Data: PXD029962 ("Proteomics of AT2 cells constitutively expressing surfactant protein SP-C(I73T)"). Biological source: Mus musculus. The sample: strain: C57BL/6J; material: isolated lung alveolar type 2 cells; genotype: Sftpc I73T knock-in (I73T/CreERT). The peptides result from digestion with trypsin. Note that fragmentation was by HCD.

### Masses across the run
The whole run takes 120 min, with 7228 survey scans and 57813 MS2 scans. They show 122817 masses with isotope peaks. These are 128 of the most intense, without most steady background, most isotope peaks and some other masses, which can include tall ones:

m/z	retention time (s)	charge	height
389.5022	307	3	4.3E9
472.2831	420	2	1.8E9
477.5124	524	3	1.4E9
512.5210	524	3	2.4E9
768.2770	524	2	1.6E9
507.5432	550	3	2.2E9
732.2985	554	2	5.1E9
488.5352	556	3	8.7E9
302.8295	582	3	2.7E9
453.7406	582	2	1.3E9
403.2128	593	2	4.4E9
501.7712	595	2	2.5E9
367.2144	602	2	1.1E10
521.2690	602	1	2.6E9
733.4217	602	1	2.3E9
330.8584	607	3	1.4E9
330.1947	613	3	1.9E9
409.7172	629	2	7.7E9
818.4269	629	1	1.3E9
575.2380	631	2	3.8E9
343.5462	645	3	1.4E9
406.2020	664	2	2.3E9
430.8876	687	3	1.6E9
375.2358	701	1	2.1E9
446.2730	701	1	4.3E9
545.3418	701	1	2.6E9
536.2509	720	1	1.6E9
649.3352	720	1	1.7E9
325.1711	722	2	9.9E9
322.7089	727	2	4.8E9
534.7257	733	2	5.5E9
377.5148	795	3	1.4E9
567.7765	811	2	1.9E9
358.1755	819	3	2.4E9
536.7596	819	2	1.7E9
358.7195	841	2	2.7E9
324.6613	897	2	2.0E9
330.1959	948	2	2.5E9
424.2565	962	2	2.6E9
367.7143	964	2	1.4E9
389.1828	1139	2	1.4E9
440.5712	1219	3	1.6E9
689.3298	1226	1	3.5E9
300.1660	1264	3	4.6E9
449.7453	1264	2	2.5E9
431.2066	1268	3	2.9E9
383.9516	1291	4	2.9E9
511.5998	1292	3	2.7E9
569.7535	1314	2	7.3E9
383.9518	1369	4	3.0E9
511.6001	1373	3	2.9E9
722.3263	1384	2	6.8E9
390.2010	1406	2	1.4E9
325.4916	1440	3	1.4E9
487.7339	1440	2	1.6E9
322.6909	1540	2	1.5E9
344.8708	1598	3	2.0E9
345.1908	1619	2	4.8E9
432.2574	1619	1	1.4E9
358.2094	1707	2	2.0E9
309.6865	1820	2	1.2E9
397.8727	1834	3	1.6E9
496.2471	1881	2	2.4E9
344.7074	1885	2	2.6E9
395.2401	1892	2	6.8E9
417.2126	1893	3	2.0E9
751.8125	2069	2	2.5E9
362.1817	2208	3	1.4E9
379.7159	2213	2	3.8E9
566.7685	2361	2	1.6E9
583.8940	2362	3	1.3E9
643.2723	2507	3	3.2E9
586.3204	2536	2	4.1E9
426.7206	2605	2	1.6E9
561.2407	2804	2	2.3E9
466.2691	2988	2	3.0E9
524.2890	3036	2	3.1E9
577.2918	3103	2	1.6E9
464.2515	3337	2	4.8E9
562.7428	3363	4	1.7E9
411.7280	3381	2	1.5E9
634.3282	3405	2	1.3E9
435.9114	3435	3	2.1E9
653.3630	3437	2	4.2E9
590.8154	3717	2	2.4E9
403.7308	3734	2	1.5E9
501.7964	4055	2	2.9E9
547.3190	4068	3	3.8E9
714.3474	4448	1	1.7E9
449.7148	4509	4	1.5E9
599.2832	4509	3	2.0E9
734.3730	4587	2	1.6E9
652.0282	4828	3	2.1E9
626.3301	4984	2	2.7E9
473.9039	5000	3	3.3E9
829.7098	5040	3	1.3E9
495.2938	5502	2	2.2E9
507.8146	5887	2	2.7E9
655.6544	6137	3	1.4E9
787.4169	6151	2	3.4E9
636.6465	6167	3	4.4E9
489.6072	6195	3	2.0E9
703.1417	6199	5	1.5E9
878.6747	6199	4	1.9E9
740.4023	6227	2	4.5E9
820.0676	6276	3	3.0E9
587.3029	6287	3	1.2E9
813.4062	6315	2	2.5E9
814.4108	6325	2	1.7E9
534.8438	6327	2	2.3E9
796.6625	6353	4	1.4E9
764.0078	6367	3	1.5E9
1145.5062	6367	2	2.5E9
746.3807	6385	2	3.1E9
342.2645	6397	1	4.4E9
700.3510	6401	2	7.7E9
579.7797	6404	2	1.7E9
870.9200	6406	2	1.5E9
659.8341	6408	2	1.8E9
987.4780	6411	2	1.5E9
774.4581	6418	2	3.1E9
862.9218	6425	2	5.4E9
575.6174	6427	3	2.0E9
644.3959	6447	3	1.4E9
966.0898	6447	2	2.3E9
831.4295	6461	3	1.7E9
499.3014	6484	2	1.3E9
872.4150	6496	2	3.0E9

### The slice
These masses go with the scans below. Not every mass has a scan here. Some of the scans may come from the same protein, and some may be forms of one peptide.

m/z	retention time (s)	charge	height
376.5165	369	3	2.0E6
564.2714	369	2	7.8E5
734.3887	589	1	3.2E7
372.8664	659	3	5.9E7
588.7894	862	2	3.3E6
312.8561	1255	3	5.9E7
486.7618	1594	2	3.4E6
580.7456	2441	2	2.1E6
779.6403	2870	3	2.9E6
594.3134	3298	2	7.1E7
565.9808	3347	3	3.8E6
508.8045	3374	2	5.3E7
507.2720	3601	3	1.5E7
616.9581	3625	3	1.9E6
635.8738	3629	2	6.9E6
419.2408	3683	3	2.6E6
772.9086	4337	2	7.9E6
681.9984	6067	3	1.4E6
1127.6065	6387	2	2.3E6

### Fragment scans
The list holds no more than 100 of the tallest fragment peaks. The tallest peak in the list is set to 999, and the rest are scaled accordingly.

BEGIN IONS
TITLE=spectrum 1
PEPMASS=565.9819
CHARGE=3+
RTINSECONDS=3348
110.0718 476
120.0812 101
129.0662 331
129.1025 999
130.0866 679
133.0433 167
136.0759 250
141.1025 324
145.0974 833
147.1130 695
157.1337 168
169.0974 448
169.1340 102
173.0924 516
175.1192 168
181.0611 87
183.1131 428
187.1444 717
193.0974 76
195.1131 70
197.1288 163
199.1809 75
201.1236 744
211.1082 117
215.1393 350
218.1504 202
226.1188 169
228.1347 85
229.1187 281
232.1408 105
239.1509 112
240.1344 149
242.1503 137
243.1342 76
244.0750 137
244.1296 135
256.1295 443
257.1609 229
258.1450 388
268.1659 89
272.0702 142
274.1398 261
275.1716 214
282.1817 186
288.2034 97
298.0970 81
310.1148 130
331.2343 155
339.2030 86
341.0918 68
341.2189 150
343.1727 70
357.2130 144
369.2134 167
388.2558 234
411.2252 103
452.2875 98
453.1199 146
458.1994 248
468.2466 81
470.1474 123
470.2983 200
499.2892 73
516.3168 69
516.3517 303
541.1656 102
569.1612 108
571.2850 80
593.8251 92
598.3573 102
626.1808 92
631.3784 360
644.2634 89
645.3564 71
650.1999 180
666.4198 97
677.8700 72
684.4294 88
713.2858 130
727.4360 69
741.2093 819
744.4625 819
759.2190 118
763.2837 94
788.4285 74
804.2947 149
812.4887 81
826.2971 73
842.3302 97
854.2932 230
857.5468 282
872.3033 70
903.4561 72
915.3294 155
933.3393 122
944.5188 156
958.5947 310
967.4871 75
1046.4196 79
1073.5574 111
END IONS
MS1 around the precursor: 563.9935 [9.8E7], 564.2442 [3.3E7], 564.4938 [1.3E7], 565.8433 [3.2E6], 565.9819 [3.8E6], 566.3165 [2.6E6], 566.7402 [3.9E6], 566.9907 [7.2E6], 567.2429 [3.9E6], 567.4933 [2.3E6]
Proposed sequence: EVLPALEGNKEQIQK [almost certain]
Ion assignments: 147.11 y1, 275.17 y2, 388.26 y3, 516.32 y4, 645.36 y5, 944.52 y8, 1073.56 y9, 593.83 y10 2+, 677.87 y12 2+, 229.12 b2, 129.10 y1-H2O, 130.09 y1-NH3, 257.16 y2-H2O, 258.15 y2-NH3, 499.29 y4-NH3, 211.11 b2-H2O, 201.12 a2

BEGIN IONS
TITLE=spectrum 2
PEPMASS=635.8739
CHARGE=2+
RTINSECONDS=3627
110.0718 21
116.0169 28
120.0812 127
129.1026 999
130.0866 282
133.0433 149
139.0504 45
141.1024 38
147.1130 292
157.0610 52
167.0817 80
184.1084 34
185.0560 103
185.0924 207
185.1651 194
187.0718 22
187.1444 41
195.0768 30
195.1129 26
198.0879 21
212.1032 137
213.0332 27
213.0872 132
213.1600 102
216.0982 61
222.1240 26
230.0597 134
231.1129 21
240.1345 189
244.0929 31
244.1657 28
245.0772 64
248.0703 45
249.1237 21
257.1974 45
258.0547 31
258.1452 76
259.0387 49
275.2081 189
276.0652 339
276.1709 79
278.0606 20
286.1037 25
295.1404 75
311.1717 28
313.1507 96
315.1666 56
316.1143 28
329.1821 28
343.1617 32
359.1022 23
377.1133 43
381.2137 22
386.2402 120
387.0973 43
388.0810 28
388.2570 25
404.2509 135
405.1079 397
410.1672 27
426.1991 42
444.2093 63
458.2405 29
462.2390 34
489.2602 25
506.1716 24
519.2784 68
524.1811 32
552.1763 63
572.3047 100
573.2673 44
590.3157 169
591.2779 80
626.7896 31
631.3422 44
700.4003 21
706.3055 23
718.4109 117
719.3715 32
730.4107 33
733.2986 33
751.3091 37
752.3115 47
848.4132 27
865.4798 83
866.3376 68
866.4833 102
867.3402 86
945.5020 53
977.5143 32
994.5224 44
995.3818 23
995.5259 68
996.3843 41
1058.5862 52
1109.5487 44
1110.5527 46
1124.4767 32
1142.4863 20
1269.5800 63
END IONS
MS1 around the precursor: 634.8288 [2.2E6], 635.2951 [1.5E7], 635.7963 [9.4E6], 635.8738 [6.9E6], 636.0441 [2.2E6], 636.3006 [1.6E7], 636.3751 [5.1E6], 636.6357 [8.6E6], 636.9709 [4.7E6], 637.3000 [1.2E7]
Proposed sequence: IVLSQVNEIQK [almost certain]
Ion assignments: 147.11 y1, 388.26 y3, 631.34 y5, 730.41 y6, 945.50 y8, 1058.59 y9, 213.16 b2, 129.10 y1-H2O, 130.09 y1-NH3, 258.15 y2-NH3, 865.48 b8-H2O, 185.17 a2

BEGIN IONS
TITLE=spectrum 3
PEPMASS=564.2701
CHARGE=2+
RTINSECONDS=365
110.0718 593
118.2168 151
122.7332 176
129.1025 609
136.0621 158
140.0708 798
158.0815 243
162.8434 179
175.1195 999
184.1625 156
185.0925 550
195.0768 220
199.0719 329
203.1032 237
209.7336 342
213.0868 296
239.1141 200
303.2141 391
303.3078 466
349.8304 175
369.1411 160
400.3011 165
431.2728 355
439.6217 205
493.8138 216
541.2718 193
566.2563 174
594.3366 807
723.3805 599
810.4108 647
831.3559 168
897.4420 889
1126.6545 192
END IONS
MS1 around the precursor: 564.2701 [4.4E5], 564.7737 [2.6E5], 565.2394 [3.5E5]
Proposed sequence: ETSSEYQKR [almost certain]
Ion assignments: 175.12 y1, 303.21 y2, 431.27 y3, 594.34 y4, 723.38 y5, 810.41 y6, 897.44 y7, 213.09 b2-H2O, 203.10 a2

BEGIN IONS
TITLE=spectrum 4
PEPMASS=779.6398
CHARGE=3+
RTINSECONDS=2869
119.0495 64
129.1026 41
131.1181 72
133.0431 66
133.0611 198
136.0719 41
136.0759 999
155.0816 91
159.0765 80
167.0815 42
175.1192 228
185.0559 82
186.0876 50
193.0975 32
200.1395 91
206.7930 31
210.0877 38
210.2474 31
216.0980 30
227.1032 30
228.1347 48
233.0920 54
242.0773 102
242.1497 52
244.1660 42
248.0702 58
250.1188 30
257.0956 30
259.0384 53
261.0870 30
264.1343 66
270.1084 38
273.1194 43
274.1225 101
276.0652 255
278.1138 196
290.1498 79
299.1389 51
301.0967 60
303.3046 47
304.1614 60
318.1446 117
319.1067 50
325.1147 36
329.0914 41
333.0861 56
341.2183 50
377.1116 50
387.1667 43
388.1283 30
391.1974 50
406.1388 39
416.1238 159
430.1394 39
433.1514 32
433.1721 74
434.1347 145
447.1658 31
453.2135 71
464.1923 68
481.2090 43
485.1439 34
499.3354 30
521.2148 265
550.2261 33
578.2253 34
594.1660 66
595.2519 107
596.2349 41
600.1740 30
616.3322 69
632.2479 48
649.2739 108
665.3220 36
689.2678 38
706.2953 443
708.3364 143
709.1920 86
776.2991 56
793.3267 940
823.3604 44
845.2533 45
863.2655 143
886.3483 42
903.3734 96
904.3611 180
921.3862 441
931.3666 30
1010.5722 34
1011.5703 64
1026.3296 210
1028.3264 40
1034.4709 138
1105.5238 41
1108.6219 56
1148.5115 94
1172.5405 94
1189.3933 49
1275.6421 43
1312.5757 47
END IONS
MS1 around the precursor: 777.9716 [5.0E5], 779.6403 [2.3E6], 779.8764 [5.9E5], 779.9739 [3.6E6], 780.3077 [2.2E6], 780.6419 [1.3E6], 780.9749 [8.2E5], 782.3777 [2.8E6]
Proposed sequence: DC[Carbamidomethyl]GTC[Carbamidomethyl]DPGYYNLQSGQGC[Carbamidomethyl]ER [almost certain]
Ion assignments: 175.12 y1, 304.16 y2, 464.19 y3, 521.21 y4, 649.27 y5, 706.30 y6, 793.33 y7, 921.39 y8, 1034.47 y9, 1148.51 y10, 276.07 b2, 333.09 b3, 434.13 b4, 594.17 b5, 709.19 b6, 863.27 b8, 1026.33 b9, 1189.39 b10, 447.17 y3-NH3, 632.25 y5-NH3, 689.27 y6-NH3, 776.30 y7-NH3, 903.37 y8-H2O, 904.36 y8-NH3, 416.12 b4-H2O, 845.25 b8-H2O, 248.07 a2, 406.14 a4, 155.08 internal-PG, 159.08 internal-GT, 186.09 internal-GQ, 200.14 internal-NL-CO, 216.10 internal-QS, 228.13 internal-NL, 242.15 internal-LQ, 250.12 internal-YN-CO, 270.11 internal-DPG, 273.12 internal-QSG, 278.11 internal-YN, 301.10 internal-C[Carbamidomethyl]GT-H2O, 318.14 internal-PGY, 319.11 internal-C[Carbamidomethyl]GT, 377.11 internal-TC[Carbamidomethyl]D, 391.20 internal-YNL, 430.14 internal-C[Carbamidomethyl]DPG, 433.17 internal-DPGY, 481.21 internal-PGYY, 595.25 internal-PGYYN, 708.34 internal-PGYYNL, 133.04 imm C(cam), 136.08 imm Y

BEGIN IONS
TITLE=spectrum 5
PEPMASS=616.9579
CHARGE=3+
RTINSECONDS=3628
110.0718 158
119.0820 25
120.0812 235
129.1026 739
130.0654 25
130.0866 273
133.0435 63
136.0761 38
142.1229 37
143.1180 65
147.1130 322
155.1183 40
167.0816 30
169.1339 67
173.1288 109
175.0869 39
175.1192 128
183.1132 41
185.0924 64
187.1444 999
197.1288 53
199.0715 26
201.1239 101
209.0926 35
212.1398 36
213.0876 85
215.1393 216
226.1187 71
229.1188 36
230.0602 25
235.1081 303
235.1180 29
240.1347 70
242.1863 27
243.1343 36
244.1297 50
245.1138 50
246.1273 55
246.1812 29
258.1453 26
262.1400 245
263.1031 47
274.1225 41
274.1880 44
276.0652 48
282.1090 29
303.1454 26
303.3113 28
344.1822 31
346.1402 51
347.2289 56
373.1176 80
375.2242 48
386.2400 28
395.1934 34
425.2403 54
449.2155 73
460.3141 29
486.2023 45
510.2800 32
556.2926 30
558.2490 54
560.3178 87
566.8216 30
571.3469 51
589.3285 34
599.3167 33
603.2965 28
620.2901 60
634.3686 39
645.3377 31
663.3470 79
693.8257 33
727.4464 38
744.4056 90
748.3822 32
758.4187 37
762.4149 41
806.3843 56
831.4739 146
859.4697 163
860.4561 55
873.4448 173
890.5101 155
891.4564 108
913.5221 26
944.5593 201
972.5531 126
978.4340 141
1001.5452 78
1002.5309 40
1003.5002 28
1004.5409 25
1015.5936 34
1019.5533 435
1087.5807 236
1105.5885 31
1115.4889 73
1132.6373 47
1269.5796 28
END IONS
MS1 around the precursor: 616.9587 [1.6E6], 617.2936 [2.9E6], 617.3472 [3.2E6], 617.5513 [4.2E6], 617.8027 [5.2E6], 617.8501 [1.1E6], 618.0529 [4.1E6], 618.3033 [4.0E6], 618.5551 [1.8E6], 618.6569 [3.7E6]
Proposed sequence: DFTVSALHGDMDQKER [highly likely]
Ion assignments: 175.12 y1, 560.32 y4, 806.38 y6, 978.43 y8, 1115.49 y9, 558.25 y9 2+, 693.83 y12 2+, 263.10 b2, 346.14 b3-H2O, 235.11 a2, 110.07 imm H, 120.08 imm F

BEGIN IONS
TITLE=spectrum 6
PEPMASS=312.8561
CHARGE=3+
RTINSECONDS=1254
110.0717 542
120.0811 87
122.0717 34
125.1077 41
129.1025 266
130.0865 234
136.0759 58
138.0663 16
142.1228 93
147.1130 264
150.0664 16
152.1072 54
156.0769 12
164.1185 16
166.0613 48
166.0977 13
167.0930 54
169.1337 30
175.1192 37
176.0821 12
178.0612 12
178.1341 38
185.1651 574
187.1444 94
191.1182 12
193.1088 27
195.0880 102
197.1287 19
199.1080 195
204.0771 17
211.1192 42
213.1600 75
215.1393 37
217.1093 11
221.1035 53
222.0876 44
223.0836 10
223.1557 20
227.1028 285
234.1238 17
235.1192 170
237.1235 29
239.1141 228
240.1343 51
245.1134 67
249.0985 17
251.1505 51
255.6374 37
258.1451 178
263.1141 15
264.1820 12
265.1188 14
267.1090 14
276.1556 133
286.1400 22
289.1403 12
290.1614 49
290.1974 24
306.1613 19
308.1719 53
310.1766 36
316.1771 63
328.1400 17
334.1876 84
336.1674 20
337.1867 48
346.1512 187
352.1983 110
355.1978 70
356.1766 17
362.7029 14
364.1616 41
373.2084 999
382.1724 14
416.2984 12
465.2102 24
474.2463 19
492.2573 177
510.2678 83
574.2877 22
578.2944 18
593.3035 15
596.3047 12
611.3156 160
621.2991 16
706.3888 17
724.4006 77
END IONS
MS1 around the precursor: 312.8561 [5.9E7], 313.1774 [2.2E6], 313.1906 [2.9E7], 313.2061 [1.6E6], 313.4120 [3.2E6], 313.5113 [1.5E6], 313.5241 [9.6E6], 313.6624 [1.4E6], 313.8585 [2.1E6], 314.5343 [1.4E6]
Proposed sequence: LVLTHPEK [almost certain]
Ion assignments: 147.11 y1, 276.16 y2, 373.21 y3, 510.27 y4, 255.64 y4 2+, 611.32 y5, 306.16 y5 2+, 724.40 y6, 362.70 y6 2+, 213.16 b2, 129.10 y1-H2O, 130.09 y1-NH3, 258.15 y2-H2O, 355.20 y3-H2O, 492.26 y4-H2O, 593.30 y5-H2O, 706.39 y6-H2O, 185.17 a2, 187.14 internal-LT-CO, 197.13 internal-LT-H2O, 199.11 internal-PE-CO, 211.12 internal-TH-CO, 215.14 internal-LT, 221.10 internal-TH-H2O, 227.10 internal-PE, 235.12 internal-HP, 239.11 internal-TH, 334.19 internal-LTH-H2O, 336.17 internal-THP, 346.15 internal-HPE-H2O, 352.20 internal-LTH, 364.16 internal-HPE, 465.21 internal-THPE, 110.07 imm H

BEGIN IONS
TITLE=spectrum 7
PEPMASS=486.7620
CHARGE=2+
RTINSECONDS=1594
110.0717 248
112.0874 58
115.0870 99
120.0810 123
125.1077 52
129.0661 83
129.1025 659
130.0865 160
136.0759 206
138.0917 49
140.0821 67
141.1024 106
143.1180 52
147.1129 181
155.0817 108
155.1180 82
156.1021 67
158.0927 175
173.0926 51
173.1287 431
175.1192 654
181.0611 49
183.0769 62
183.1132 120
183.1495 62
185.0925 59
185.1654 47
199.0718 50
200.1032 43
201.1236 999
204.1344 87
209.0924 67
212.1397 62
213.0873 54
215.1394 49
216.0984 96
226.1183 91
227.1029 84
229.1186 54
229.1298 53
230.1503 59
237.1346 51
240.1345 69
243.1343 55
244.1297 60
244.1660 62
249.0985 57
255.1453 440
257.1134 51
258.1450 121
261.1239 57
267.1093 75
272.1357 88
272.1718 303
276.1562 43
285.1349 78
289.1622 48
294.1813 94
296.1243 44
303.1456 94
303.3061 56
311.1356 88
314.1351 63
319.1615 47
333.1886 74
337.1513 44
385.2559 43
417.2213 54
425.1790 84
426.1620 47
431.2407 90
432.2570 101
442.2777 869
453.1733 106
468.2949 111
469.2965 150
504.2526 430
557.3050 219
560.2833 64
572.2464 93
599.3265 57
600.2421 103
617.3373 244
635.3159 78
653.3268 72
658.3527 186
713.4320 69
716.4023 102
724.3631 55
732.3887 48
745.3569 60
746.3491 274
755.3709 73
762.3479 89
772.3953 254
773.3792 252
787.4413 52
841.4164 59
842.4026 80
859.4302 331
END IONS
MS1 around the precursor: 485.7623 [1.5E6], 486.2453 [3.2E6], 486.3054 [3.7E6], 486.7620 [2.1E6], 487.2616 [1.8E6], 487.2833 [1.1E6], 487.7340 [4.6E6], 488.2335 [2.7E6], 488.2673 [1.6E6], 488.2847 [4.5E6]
Proposed sequence: LSNTDGLPR [almost certain]
Ion assignments: 175.12 y1, 272.17 y2, 385.26 y3, 442.28 y4, 557.31 y5, 658.35 y6, 772.40 y7, 859.43 y8, 201.12 b2, 158.09 y1-NH3, 255.15 y2-NH3, 755.37 y7-NH3, 841.42 y8-H2O, 842.40 y8-NH3, 183.11 b2-H2O, 173.13 a2, 112.09 imm R-NH3
Probable second peptide in the scan: EAQDKVAVLSQNR (3+), giving 289.16 y2, 417.22 y3, 504.25 y4, 617.34 y5, 716.40 y6, 787.44 y7

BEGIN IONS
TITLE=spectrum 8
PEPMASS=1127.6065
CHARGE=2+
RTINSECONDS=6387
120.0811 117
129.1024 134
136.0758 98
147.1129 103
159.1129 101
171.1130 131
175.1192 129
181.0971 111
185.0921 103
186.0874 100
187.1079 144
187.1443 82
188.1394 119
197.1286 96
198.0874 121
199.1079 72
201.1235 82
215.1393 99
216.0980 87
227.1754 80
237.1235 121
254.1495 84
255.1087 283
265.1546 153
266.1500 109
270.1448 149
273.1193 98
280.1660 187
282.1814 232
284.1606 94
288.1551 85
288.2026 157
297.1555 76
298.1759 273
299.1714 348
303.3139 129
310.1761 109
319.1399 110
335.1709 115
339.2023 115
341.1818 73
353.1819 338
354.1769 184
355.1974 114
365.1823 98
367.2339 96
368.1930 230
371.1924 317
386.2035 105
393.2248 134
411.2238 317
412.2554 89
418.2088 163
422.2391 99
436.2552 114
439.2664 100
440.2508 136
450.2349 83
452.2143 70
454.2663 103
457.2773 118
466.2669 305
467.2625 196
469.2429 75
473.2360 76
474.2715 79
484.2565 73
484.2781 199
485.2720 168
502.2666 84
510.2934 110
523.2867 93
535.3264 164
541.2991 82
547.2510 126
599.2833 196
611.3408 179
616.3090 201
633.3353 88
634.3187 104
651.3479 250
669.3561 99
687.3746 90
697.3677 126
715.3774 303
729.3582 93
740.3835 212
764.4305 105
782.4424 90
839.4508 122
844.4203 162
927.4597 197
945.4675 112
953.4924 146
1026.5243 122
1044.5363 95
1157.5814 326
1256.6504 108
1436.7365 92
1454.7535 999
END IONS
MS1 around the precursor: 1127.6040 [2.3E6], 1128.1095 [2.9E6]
Proposed sequence: LGQSVTTIPTVGFNVETVTYK [almost certain]
Ion assignments: 147.11 y1, 310.18 y2, 411.22 y3, 510.29 y4, 611.34 y5, 740.38 y6, 839.45 y7, 953.49 y8, 1157.58 y10, 1256.65 y11, 1454.75 y13, 171.11 b2, 299.17 b3, 386.20 b4, 485.27 b5, 129.10 y1-H2O, 1436.74 y13-H2O, 368.19 b4-H2O, 467.26 b5-H2O, 669.36 b7-H2O, 782.44 b8-H2O, 457.28 a5, 255.11 internal-GQS-H2O, 270.14 internal-SVT-H2O, 273.12 internal-GQS, 280.17 internal-PTV-H2O, 288.16 internal-SVT, 298.18 internal-PTV, 319.14 internal-GFN, 355.20 internal-PTVG, 418.21 internal-VGFN, 502.27 internal-PTVGF, 616.31 internal-PTVGFN, 120.08 imm F, 136.08 imm Y

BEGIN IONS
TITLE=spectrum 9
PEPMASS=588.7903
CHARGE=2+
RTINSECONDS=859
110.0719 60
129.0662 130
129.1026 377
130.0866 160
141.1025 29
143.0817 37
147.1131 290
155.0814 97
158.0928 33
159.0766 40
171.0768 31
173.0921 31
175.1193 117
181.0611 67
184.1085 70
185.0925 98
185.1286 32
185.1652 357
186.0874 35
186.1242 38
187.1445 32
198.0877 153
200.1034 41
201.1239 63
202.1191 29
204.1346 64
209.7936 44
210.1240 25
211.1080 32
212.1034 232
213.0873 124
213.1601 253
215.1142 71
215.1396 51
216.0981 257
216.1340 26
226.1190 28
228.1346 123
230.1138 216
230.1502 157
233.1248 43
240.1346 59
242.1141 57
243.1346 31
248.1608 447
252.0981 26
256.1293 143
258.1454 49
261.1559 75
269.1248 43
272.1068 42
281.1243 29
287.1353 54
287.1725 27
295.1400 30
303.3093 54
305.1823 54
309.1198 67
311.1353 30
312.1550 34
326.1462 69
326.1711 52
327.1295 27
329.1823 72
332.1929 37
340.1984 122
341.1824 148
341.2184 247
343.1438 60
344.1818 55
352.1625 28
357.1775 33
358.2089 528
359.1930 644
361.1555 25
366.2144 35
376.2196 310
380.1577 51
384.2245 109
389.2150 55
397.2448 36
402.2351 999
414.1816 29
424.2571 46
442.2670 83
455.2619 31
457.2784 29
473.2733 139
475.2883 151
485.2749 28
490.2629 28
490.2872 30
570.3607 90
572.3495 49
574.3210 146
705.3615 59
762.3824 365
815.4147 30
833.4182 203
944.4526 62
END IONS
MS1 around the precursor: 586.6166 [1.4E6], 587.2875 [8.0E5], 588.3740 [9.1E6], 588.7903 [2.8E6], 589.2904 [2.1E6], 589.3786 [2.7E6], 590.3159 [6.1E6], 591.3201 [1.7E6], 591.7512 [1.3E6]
Proposed sequence: GASQAGMTAPGTK [almost certain]
Ion assignments: 147.11 y1, 248.16 y2, 305.18 y3, 402.24 y4, 473.27 y5, 574.32 y6, 705.36 y7, 762.38 y8, 833.42 y9, 129.07 b2, 216.10 b3, 129.10 y1-H2O, 130.09 y1-NH3, 230.15 y2-H2O, 287.17 y3-H2O, 384.22 y4-H2O, 455.26 y5-H2O, 344.18 y7-H2O 2+, 815.41 y9-H2O, 944.45 y10-NH3, 198.09 b3-H2O, 326.15 b4-H2O, 327.13 b4-NH3, 226.12 internal-APG, 256.13 internal-PGT, 269.12 internal-ASQ-H2O, 287.14 internal-ASQ, 361.16 internal-AGMT

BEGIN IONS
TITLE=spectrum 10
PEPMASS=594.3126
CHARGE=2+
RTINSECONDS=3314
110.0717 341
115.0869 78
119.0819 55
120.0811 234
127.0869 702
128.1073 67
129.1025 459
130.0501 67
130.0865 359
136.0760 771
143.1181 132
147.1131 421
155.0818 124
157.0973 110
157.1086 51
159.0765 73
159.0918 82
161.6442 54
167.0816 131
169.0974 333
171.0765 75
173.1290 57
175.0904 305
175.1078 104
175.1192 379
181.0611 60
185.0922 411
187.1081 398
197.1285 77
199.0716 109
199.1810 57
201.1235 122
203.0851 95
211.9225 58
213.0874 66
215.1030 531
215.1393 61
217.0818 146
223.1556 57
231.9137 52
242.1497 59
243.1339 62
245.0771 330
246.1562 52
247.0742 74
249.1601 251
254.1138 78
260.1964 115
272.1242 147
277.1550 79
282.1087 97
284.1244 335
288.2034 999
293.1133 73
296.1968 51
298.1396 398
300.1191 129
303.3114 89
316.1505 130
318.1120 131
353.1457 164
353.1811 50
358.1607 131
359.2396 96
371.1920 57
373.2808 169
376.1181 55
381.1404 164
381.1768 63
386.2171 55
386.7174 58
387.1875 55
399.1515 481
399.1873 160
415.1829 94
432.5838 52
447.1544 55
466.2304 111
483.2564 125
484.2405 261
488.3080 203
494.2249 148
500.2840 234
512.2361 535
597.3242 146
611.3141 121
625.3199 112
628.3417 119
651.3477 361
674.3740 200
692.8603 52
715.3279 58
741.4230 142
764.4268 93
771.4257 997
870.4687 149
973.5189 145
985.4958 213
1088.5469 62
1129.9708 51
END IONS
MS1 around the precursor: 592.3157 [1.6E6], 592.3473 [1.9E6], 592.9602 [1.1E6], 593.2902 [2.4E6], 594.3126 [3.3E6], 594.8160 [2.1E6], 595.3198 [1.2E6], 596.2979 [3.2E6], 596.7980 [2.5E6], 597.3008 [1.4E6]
Proposed sequence: VDTTPGEDLIK [almost certain]
Ion assignments: 147.11 y1, 260.20 y2, 373.28 y3, 488.31 y4, 674.37 y6, 771.43 y7, 386.22 y7 2+, 973.52 y9, 1088.55 y10, 215.10 b2, 316.15 b3, 129.10 y1-H2O, 130.09 y1-NH3, 298.14 b3-H2O, 399.19 b4-H2O, 187.11 a2, 284.12 internal-PGE, 358.16 internal-EDL, 399.15 internal-PGED, 415.18 internal-DTTP, 512.24 internal-PGEDL, 625.32 internal-PGEDLI

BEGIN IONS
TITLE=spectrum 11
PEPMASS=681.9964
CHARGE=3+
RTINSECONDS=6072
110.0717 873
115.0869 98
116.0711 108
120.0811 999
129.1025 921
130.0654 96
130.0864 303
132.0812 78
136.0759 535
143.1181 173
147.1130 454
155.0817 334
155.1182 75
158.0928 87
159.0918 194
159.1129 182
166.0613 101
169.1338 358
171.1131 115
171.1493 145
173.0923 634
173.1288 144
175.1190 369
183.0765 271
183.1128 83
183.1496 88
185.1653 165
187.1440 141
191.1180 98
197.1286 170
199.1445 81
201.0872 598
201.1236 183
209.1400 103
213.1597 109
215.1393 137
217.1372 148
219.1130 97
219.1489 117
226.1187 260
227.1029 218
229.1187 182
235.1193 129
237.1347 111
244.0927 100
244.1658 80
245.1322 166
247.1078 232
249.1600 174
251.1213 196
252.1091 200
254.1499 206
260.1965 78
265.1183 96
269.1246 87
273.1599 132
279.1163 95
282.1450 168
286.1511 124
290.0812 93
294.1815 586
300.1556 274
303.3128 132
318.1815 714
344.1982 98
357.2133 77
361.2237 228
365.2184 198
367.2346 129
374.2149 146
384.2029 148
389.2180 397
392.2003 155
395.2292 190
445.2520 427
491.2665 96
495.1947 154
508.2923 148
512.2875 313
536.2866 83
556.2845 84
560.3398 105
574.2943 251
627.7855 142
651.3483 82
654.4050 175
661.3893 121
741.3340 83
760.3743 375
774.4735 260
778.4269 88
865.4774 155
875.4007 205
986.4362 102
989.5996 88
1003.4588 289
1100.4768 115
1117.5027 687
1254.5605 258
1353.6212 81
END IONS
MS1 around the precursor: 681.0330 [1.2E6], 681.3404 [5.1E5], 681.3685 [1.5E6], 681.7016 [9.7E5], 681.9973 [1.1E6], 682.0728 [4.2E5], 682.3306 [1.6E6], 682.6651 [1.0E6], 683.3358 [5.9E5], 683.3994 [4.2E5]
Proposed sequence: EAVLMFVHNQDWEAAQR [almost certain]
Ion assignments: 175.12 y1, 374.21 y3, 445.25 y4, 574.29 y5, 760.37 y6, 875.40 y7, 1003.46 y8, 1117.50 y9, 1254.56 y10, 627.79 y10 2+, 1353.62 y11, 201.09 b2, 300.16 b3, 158.09 y1-NH3, 286.15 y2-NH3, 556.28 y5-H2O, 986.44 y8-NH3, 1100.48 y9-NH3, 183.08 b2-H2O, 282.15 b3-H2O, 395.23 b4-H2O, 173.09 a2, 344.20 internal-VLM, 384.20 internal-FVH, 392.20 internal-LMF, 491.27 internal-VLMF, 495.19 internal-HNQD, 110.07 imm H, 120.08 imm F, 159.09 imm W

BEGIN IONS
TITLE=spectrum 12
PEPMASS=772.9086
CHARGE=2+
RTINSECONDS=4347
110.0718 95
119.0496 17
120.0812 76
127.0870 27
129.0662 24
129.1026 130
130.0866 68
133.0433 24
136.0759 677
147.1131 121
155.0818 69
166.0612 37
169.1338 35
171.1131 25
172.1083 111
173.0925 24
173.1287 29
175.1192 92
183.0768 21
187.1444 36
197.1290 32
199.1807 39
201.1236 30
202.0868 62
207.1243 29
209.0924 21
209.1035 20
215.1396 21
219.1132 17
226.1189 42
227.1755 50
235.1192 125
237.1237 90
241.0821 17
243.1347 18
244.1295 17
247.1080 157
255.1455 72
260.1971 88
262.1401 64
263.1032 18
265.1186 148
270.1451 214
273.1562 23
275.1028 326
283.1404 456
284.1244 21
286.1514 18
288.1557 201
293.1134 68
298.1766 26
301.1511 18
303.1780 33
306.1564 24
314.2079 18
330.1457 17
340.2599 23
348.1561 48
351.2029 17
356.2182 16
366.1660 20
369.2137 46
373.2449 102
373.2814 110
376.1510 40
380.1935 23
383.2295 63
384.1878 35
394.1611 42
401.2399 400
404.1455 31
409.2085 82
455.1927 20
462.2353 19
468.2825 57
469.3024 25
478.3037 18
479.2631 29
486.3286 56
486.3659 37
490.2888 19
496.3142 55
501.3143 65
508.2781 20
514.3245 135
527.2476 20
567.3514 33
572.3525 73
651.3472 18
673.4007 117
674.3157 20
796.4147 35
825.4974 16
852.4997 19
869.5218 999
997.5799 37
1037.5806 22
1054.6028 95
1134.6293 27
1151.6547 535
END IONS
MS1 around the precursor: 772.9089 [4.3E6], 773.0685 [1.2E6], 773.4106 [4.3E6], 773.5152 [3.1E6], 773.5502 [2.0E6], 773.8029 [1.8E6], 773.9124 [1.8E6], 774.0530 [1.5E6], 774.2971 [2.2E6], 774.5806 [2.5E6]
Proposed sequence: [Acetyl]-SYTPGQPVTAVVQR [almost certain]
Ion assignments: 175.12 y1, 303.18 y2, 501.31 y4, 572.35 y5, 673.40 y6, 869.52 y8, 997.58 y9, 1054.60 y10, 1151.65 y11, 293.11 b2, 394.16 b3, 286.15 y2-NH3, 852.50 y8-NH3, 490.29 y9-H2O 2+, 1037.58 y10-NH3, 1134.63 y11-NH3, 275.10 b2-H2O, 376.15 b3-H2O, 265.12 a2, 366.17 a3, 127.09 internal-PG-CO, 155.08 internal-PG, 169.13 internal-PV-CO, 171.11 internal-AV, 173.09 internal-TA, 173.13 internal-VT-CO, 197.13 internal-PV, 201.12 internal-VT, 226.12 internal-QP, 283.14 internal-PGQ, 298.18 internal-PVT, 369.21 internal-PVTA, 380.19 internal-PGQP, 384.19 internal-TPGQ, 468.28 internal-PVTAV, 479.26 internal-PGQPV, 567.35 internal-PVTAVV, 136.08 imm Y

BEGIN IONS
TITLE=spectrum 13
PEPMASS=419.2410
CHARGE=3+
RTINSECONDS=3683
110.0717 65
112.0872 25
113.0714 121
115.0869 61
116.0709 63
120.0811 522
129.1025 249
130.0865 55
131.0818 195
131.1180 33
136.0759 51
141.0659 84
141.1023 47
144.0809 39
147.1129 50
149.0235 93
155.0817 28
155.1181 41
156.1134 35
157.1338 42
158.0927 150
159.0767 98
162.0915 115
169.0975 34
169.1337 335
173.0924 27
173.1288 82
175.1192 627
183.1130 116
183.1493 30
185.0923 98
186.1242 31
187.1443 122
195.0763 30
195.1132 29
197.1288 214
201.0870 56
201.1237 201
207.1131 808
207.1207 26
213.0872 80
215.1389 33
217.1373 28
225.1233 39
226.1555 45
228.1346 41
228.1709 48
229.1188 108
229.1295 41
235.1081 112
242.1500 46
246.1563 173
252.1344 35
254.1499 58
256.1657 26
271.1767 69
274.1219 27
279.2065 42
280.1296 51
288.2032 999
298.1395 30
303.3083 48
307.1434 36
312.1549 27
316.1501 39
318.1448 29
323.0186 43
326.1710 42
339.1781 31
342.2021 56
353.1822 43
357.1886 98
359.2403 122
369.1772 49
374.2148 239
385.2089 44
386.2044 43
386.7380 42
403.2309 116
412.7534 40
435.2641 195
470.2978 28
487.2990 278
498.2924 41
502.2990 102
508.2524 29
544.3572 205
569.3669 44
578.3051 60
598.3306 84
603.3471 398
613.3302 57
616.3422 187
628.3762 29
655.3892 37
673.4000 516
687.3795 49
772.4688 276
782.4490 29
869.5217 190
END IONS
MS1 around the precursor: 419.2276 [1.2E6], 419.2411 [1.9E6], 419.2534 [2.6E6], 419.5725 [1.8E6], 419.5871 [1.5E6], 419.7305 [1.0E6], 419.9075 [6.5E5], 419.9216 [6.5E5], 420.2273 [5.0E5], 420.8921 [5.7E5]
Proposed sequence: GTLDPVEK[Carbamidomethyl]ALR [highly likely]
Ion assignments: 175.12 y1, 288.20 y2, 359.24 y3, 544.36 y4, 673.40 y5, 772.47 y6, 386.74 y6 2+, 869.52 y7, 435.26 y7 2+, 159.08 b2, 158.09 y1-NH3, 271.18 y2-NH3, 655.39 y5-H2O, 141.07 b2-H2O, 254.15 b3-H2O, 369.18 b4-H2O, 131.08 a2, 312.15 internal-DPV, 326.17 internal-LDP, 386.20 internal-EK[Carbamidomethyl]A, 112.09 imm R-NH3

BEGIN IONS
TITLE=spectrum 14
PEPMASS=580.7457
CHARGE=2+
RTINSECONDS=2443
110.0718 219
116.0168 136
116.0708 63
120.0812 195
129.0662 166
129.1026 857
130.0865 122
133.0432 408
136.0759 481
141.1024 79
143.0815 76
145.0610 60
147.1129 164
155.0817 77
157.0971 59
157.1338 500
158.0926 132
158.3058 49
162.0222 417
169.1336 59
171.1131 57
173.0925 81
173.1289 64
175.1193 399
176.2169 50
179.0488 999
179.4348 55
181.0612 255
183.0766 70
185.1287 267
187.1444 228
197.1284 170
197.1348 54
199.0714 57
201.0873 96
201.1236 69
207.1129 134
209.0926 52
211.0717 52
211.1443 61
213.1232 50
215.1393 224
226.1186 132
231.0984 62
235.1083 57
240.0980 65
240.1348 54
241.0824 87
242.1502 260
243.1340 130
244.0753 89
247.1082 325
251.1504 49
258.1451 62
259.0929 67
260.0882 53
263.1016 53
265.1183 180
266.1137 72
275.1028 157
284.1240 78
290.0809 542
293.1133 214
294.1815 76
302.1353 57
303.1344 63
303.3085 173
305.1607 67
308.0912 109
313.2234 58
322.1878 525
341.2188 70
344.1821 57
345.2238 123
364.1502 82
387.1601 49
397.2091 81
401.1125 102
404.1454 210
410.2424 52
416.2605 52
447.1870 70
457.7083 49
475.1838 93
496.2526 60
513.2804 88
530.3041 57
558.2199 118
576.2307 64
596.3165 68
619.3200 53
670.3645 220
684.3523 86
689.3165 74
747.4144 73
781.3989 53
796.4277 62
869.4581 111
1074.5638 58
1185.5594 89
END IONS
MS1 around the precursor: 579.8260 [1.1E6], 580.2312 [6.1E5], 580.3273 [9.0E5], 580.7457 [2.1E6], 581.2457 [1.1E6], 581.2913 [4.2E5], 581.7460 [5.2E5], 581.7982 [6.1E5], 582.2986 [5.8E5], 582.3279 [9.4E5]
Proposed sequence: none found

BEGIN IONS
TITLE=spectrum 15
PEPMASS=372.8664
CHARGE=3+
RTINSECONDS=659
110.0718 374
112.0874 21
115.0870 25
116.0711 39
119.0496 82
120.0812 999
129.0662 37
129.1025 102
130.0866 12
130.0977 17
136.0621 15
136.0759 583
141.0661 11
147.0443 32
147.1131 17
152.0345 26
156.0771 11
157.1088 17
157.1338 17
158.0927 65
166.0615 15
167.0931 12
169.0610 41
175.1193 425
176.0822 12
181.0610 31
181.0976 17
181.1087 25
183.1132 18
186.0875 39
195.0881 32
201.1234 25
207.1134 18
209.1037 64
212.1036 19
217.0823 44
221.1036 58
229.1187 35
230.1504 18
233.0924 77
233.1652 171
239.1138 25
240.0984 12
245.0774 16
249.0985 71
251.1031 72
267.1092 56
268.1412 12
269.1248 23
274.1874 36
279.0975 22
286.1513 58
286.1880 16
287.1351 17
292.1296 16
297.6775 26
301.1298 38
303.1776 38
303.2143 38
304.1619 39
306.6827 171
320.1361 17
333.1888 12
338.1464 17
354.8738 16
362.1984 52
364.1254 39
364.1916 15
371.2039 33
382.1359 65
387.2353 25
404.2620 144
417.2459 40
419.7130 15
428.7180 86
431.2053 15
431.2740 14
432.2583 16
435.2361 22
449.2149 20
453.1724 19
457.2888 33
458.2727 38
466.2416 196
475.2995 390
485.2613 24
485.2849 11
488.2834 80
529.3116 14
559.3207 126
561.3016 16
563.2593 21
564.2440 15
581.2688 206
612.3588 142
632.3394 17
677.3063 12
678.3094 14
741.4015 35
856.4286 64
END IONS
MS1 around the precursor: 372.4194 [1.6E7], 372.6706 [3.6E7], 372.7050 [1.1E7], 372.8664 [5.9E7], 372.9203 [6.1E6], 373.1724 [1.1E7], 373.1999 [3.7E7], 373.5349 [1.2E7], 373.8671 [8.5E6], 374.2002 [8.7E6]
Proposed sequence: FIDEHATKR [almost certain]
Ion assignments: 175.12 y1, 303.21 y2, 404.26 y3, 475.30 y4, 612.36 y5, 306.68 y5 2+, 741.40 y6, 371.20 y6 2+, 856.43 y7, 428.72 y7 2+, 485.26 y8 2+, 157.11 y1-H2O, 158.09 y1-NH3, 286.19 y2-NH3, 387.24 y3-NH3, 457.29 y4-H2O, 458.27 y4-NH3, 297.68 y5-H2O 2+, 362.20 y6-H2O 2+, 419.71 y7-H2O 2+, 233.17 a2, 181.11 internal-HA-CO, 201.12 internal-ID-CO, 209.10 internal-HA, 217.08 internal-DE-CO, 229.12 internal-ID, 230.15 internal-TK, 239.11 internal-EH-CO, 245.08 internal-DE, 249.10 internal-EH-H2O, 267.11 internal-EH, 320.14 internal-EHA-H2O, 338.15 internal-EHA, 364.13 internal-DEH-H2O, 382.14 internal-DEH, 453.17 internal-DEHA, 110.07 imm H, 112.09 imm R-NH3, 120.08 imm F

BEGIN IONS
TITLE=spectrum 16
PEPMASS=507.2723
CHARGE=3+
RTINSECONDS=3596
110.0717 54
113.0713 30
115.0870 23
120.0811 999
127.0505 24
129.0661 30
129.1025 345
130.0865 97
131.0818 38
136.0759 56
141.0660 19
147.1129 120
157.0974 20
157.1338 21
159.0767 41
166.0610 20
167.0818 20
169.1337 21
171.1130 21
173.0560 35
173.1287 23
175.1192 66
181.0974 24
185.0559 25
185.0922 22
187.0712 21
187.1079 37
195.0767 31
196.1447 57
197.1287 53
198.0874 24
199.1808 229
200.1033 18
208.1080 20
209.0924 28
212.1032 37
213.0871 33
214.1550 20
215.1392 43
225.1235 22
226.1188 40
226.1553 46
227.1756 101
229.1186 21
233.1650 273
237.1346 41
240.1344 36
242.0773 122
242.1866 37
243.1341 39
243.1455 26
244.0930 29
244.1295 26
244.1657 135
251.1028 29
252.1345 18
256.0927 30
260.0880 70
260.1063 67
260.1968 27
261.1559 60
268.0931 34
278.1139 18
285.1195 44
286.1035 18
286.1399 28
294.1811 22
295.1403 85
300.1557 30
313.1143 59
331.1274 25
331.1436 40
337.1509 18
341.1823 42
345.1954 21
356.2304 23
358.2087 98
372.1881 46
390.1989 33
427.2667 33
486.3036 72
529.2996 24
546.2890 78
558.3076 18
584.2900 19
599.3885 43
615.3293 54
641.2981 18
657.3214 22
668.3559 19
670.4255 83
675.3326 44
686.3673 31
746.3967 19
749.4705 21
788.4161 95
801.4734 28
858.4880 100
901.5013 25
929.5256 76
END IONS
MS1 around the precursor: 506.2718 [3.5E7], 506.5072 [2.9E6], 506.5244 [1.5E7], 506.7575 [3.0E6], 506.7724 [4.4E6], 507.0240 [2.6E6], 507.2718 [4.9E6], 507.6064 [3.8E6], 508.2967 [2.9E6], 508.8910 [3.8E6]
Proposed sequence: FLGDSAAGMAIKNPK [almost certain]
Ion assignments: 147.11 y1, 244.17 y2, 358.21 y3, 486.30 y4, 599.39 y5, 670.43 y6, 801.47 y7, 858.49 y8, 929.53 y9, 129.10 y1-H2O, 130.09 y1-NH3, 226.16 y2-H2O, 341.18 y3-NH3, 233.17 a2, 200.10 internal-AAG, 242.08 internal-GDS-H2O, 260.09 internal-GDS, 260.11 internal-AGM, 286.14 internal-LGD, 331.13 internal-GDSA, 331.14 internal-AAGM, 356.23 internal-IKN, 427.27 internal-AIKN, 120.08 imm F

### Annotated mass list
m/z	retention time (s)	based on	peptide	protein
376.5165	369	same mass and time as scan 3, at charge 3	ETSSEYQKR	Hnmt
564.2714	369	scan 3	ETSSEYQKR	Hnmt
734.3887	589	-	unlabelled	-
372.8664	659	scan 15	FIDEHATKR	Pdia4
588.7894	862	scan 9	GASQAGMTAPGTK	Cnn1
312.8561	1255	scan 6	LVLTHPEK	Pdia4
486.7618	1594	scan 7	LSNTDGLPR	Man2c1
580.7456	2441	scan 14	unlabelled	-
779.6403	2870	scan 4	DC[Carbamidomethyl]GTC[Carbamidomethyl]DPGYYNLQSGQGC[Carbamidomethyl]ER	Lamc1
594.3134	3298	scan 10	VDTTPGEDLIK	Krt23 (or a close relative), a contaminant
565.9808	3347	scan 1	EVLPALEGNKEQIQK	Pfdn2
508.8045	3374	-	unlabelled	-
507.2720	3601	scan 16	FLGDSAAGMAIKNPK	Hyou1
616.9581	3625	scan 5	DFTVSALHGDMDQKER	Eif4a2
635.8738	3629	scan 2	IVLSQVNEIQK	Krt23 (or a close relative), a contaminant
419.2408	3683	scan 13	GTLDPVEK[Carbamidomethyl]ALR	Hspa8
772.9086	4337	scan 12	[Acetyl]-SYTPGQPVTAVVQR	Tax1bp3
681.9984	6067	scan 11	EAVLMFVHNQDWEAAQR	Ift172
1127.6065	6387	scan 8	LGQSVTTIPTVGFNVETVTYK	Arf6

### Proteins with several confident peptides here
- Scans 2 and 10: 2 peptides of Keratin, type I cytoskeletal 23 (Krt23, Q99PS0), a common contaminant. These scans cover residues 229-239 and 410-420 of its 422 residues.
- Scans 6 and 15: 2 peptides of Protein disulfide-isomerase A4 (Pdia4, P08003). These scans cover residues 348-355 and 623-631 of its 638 residues.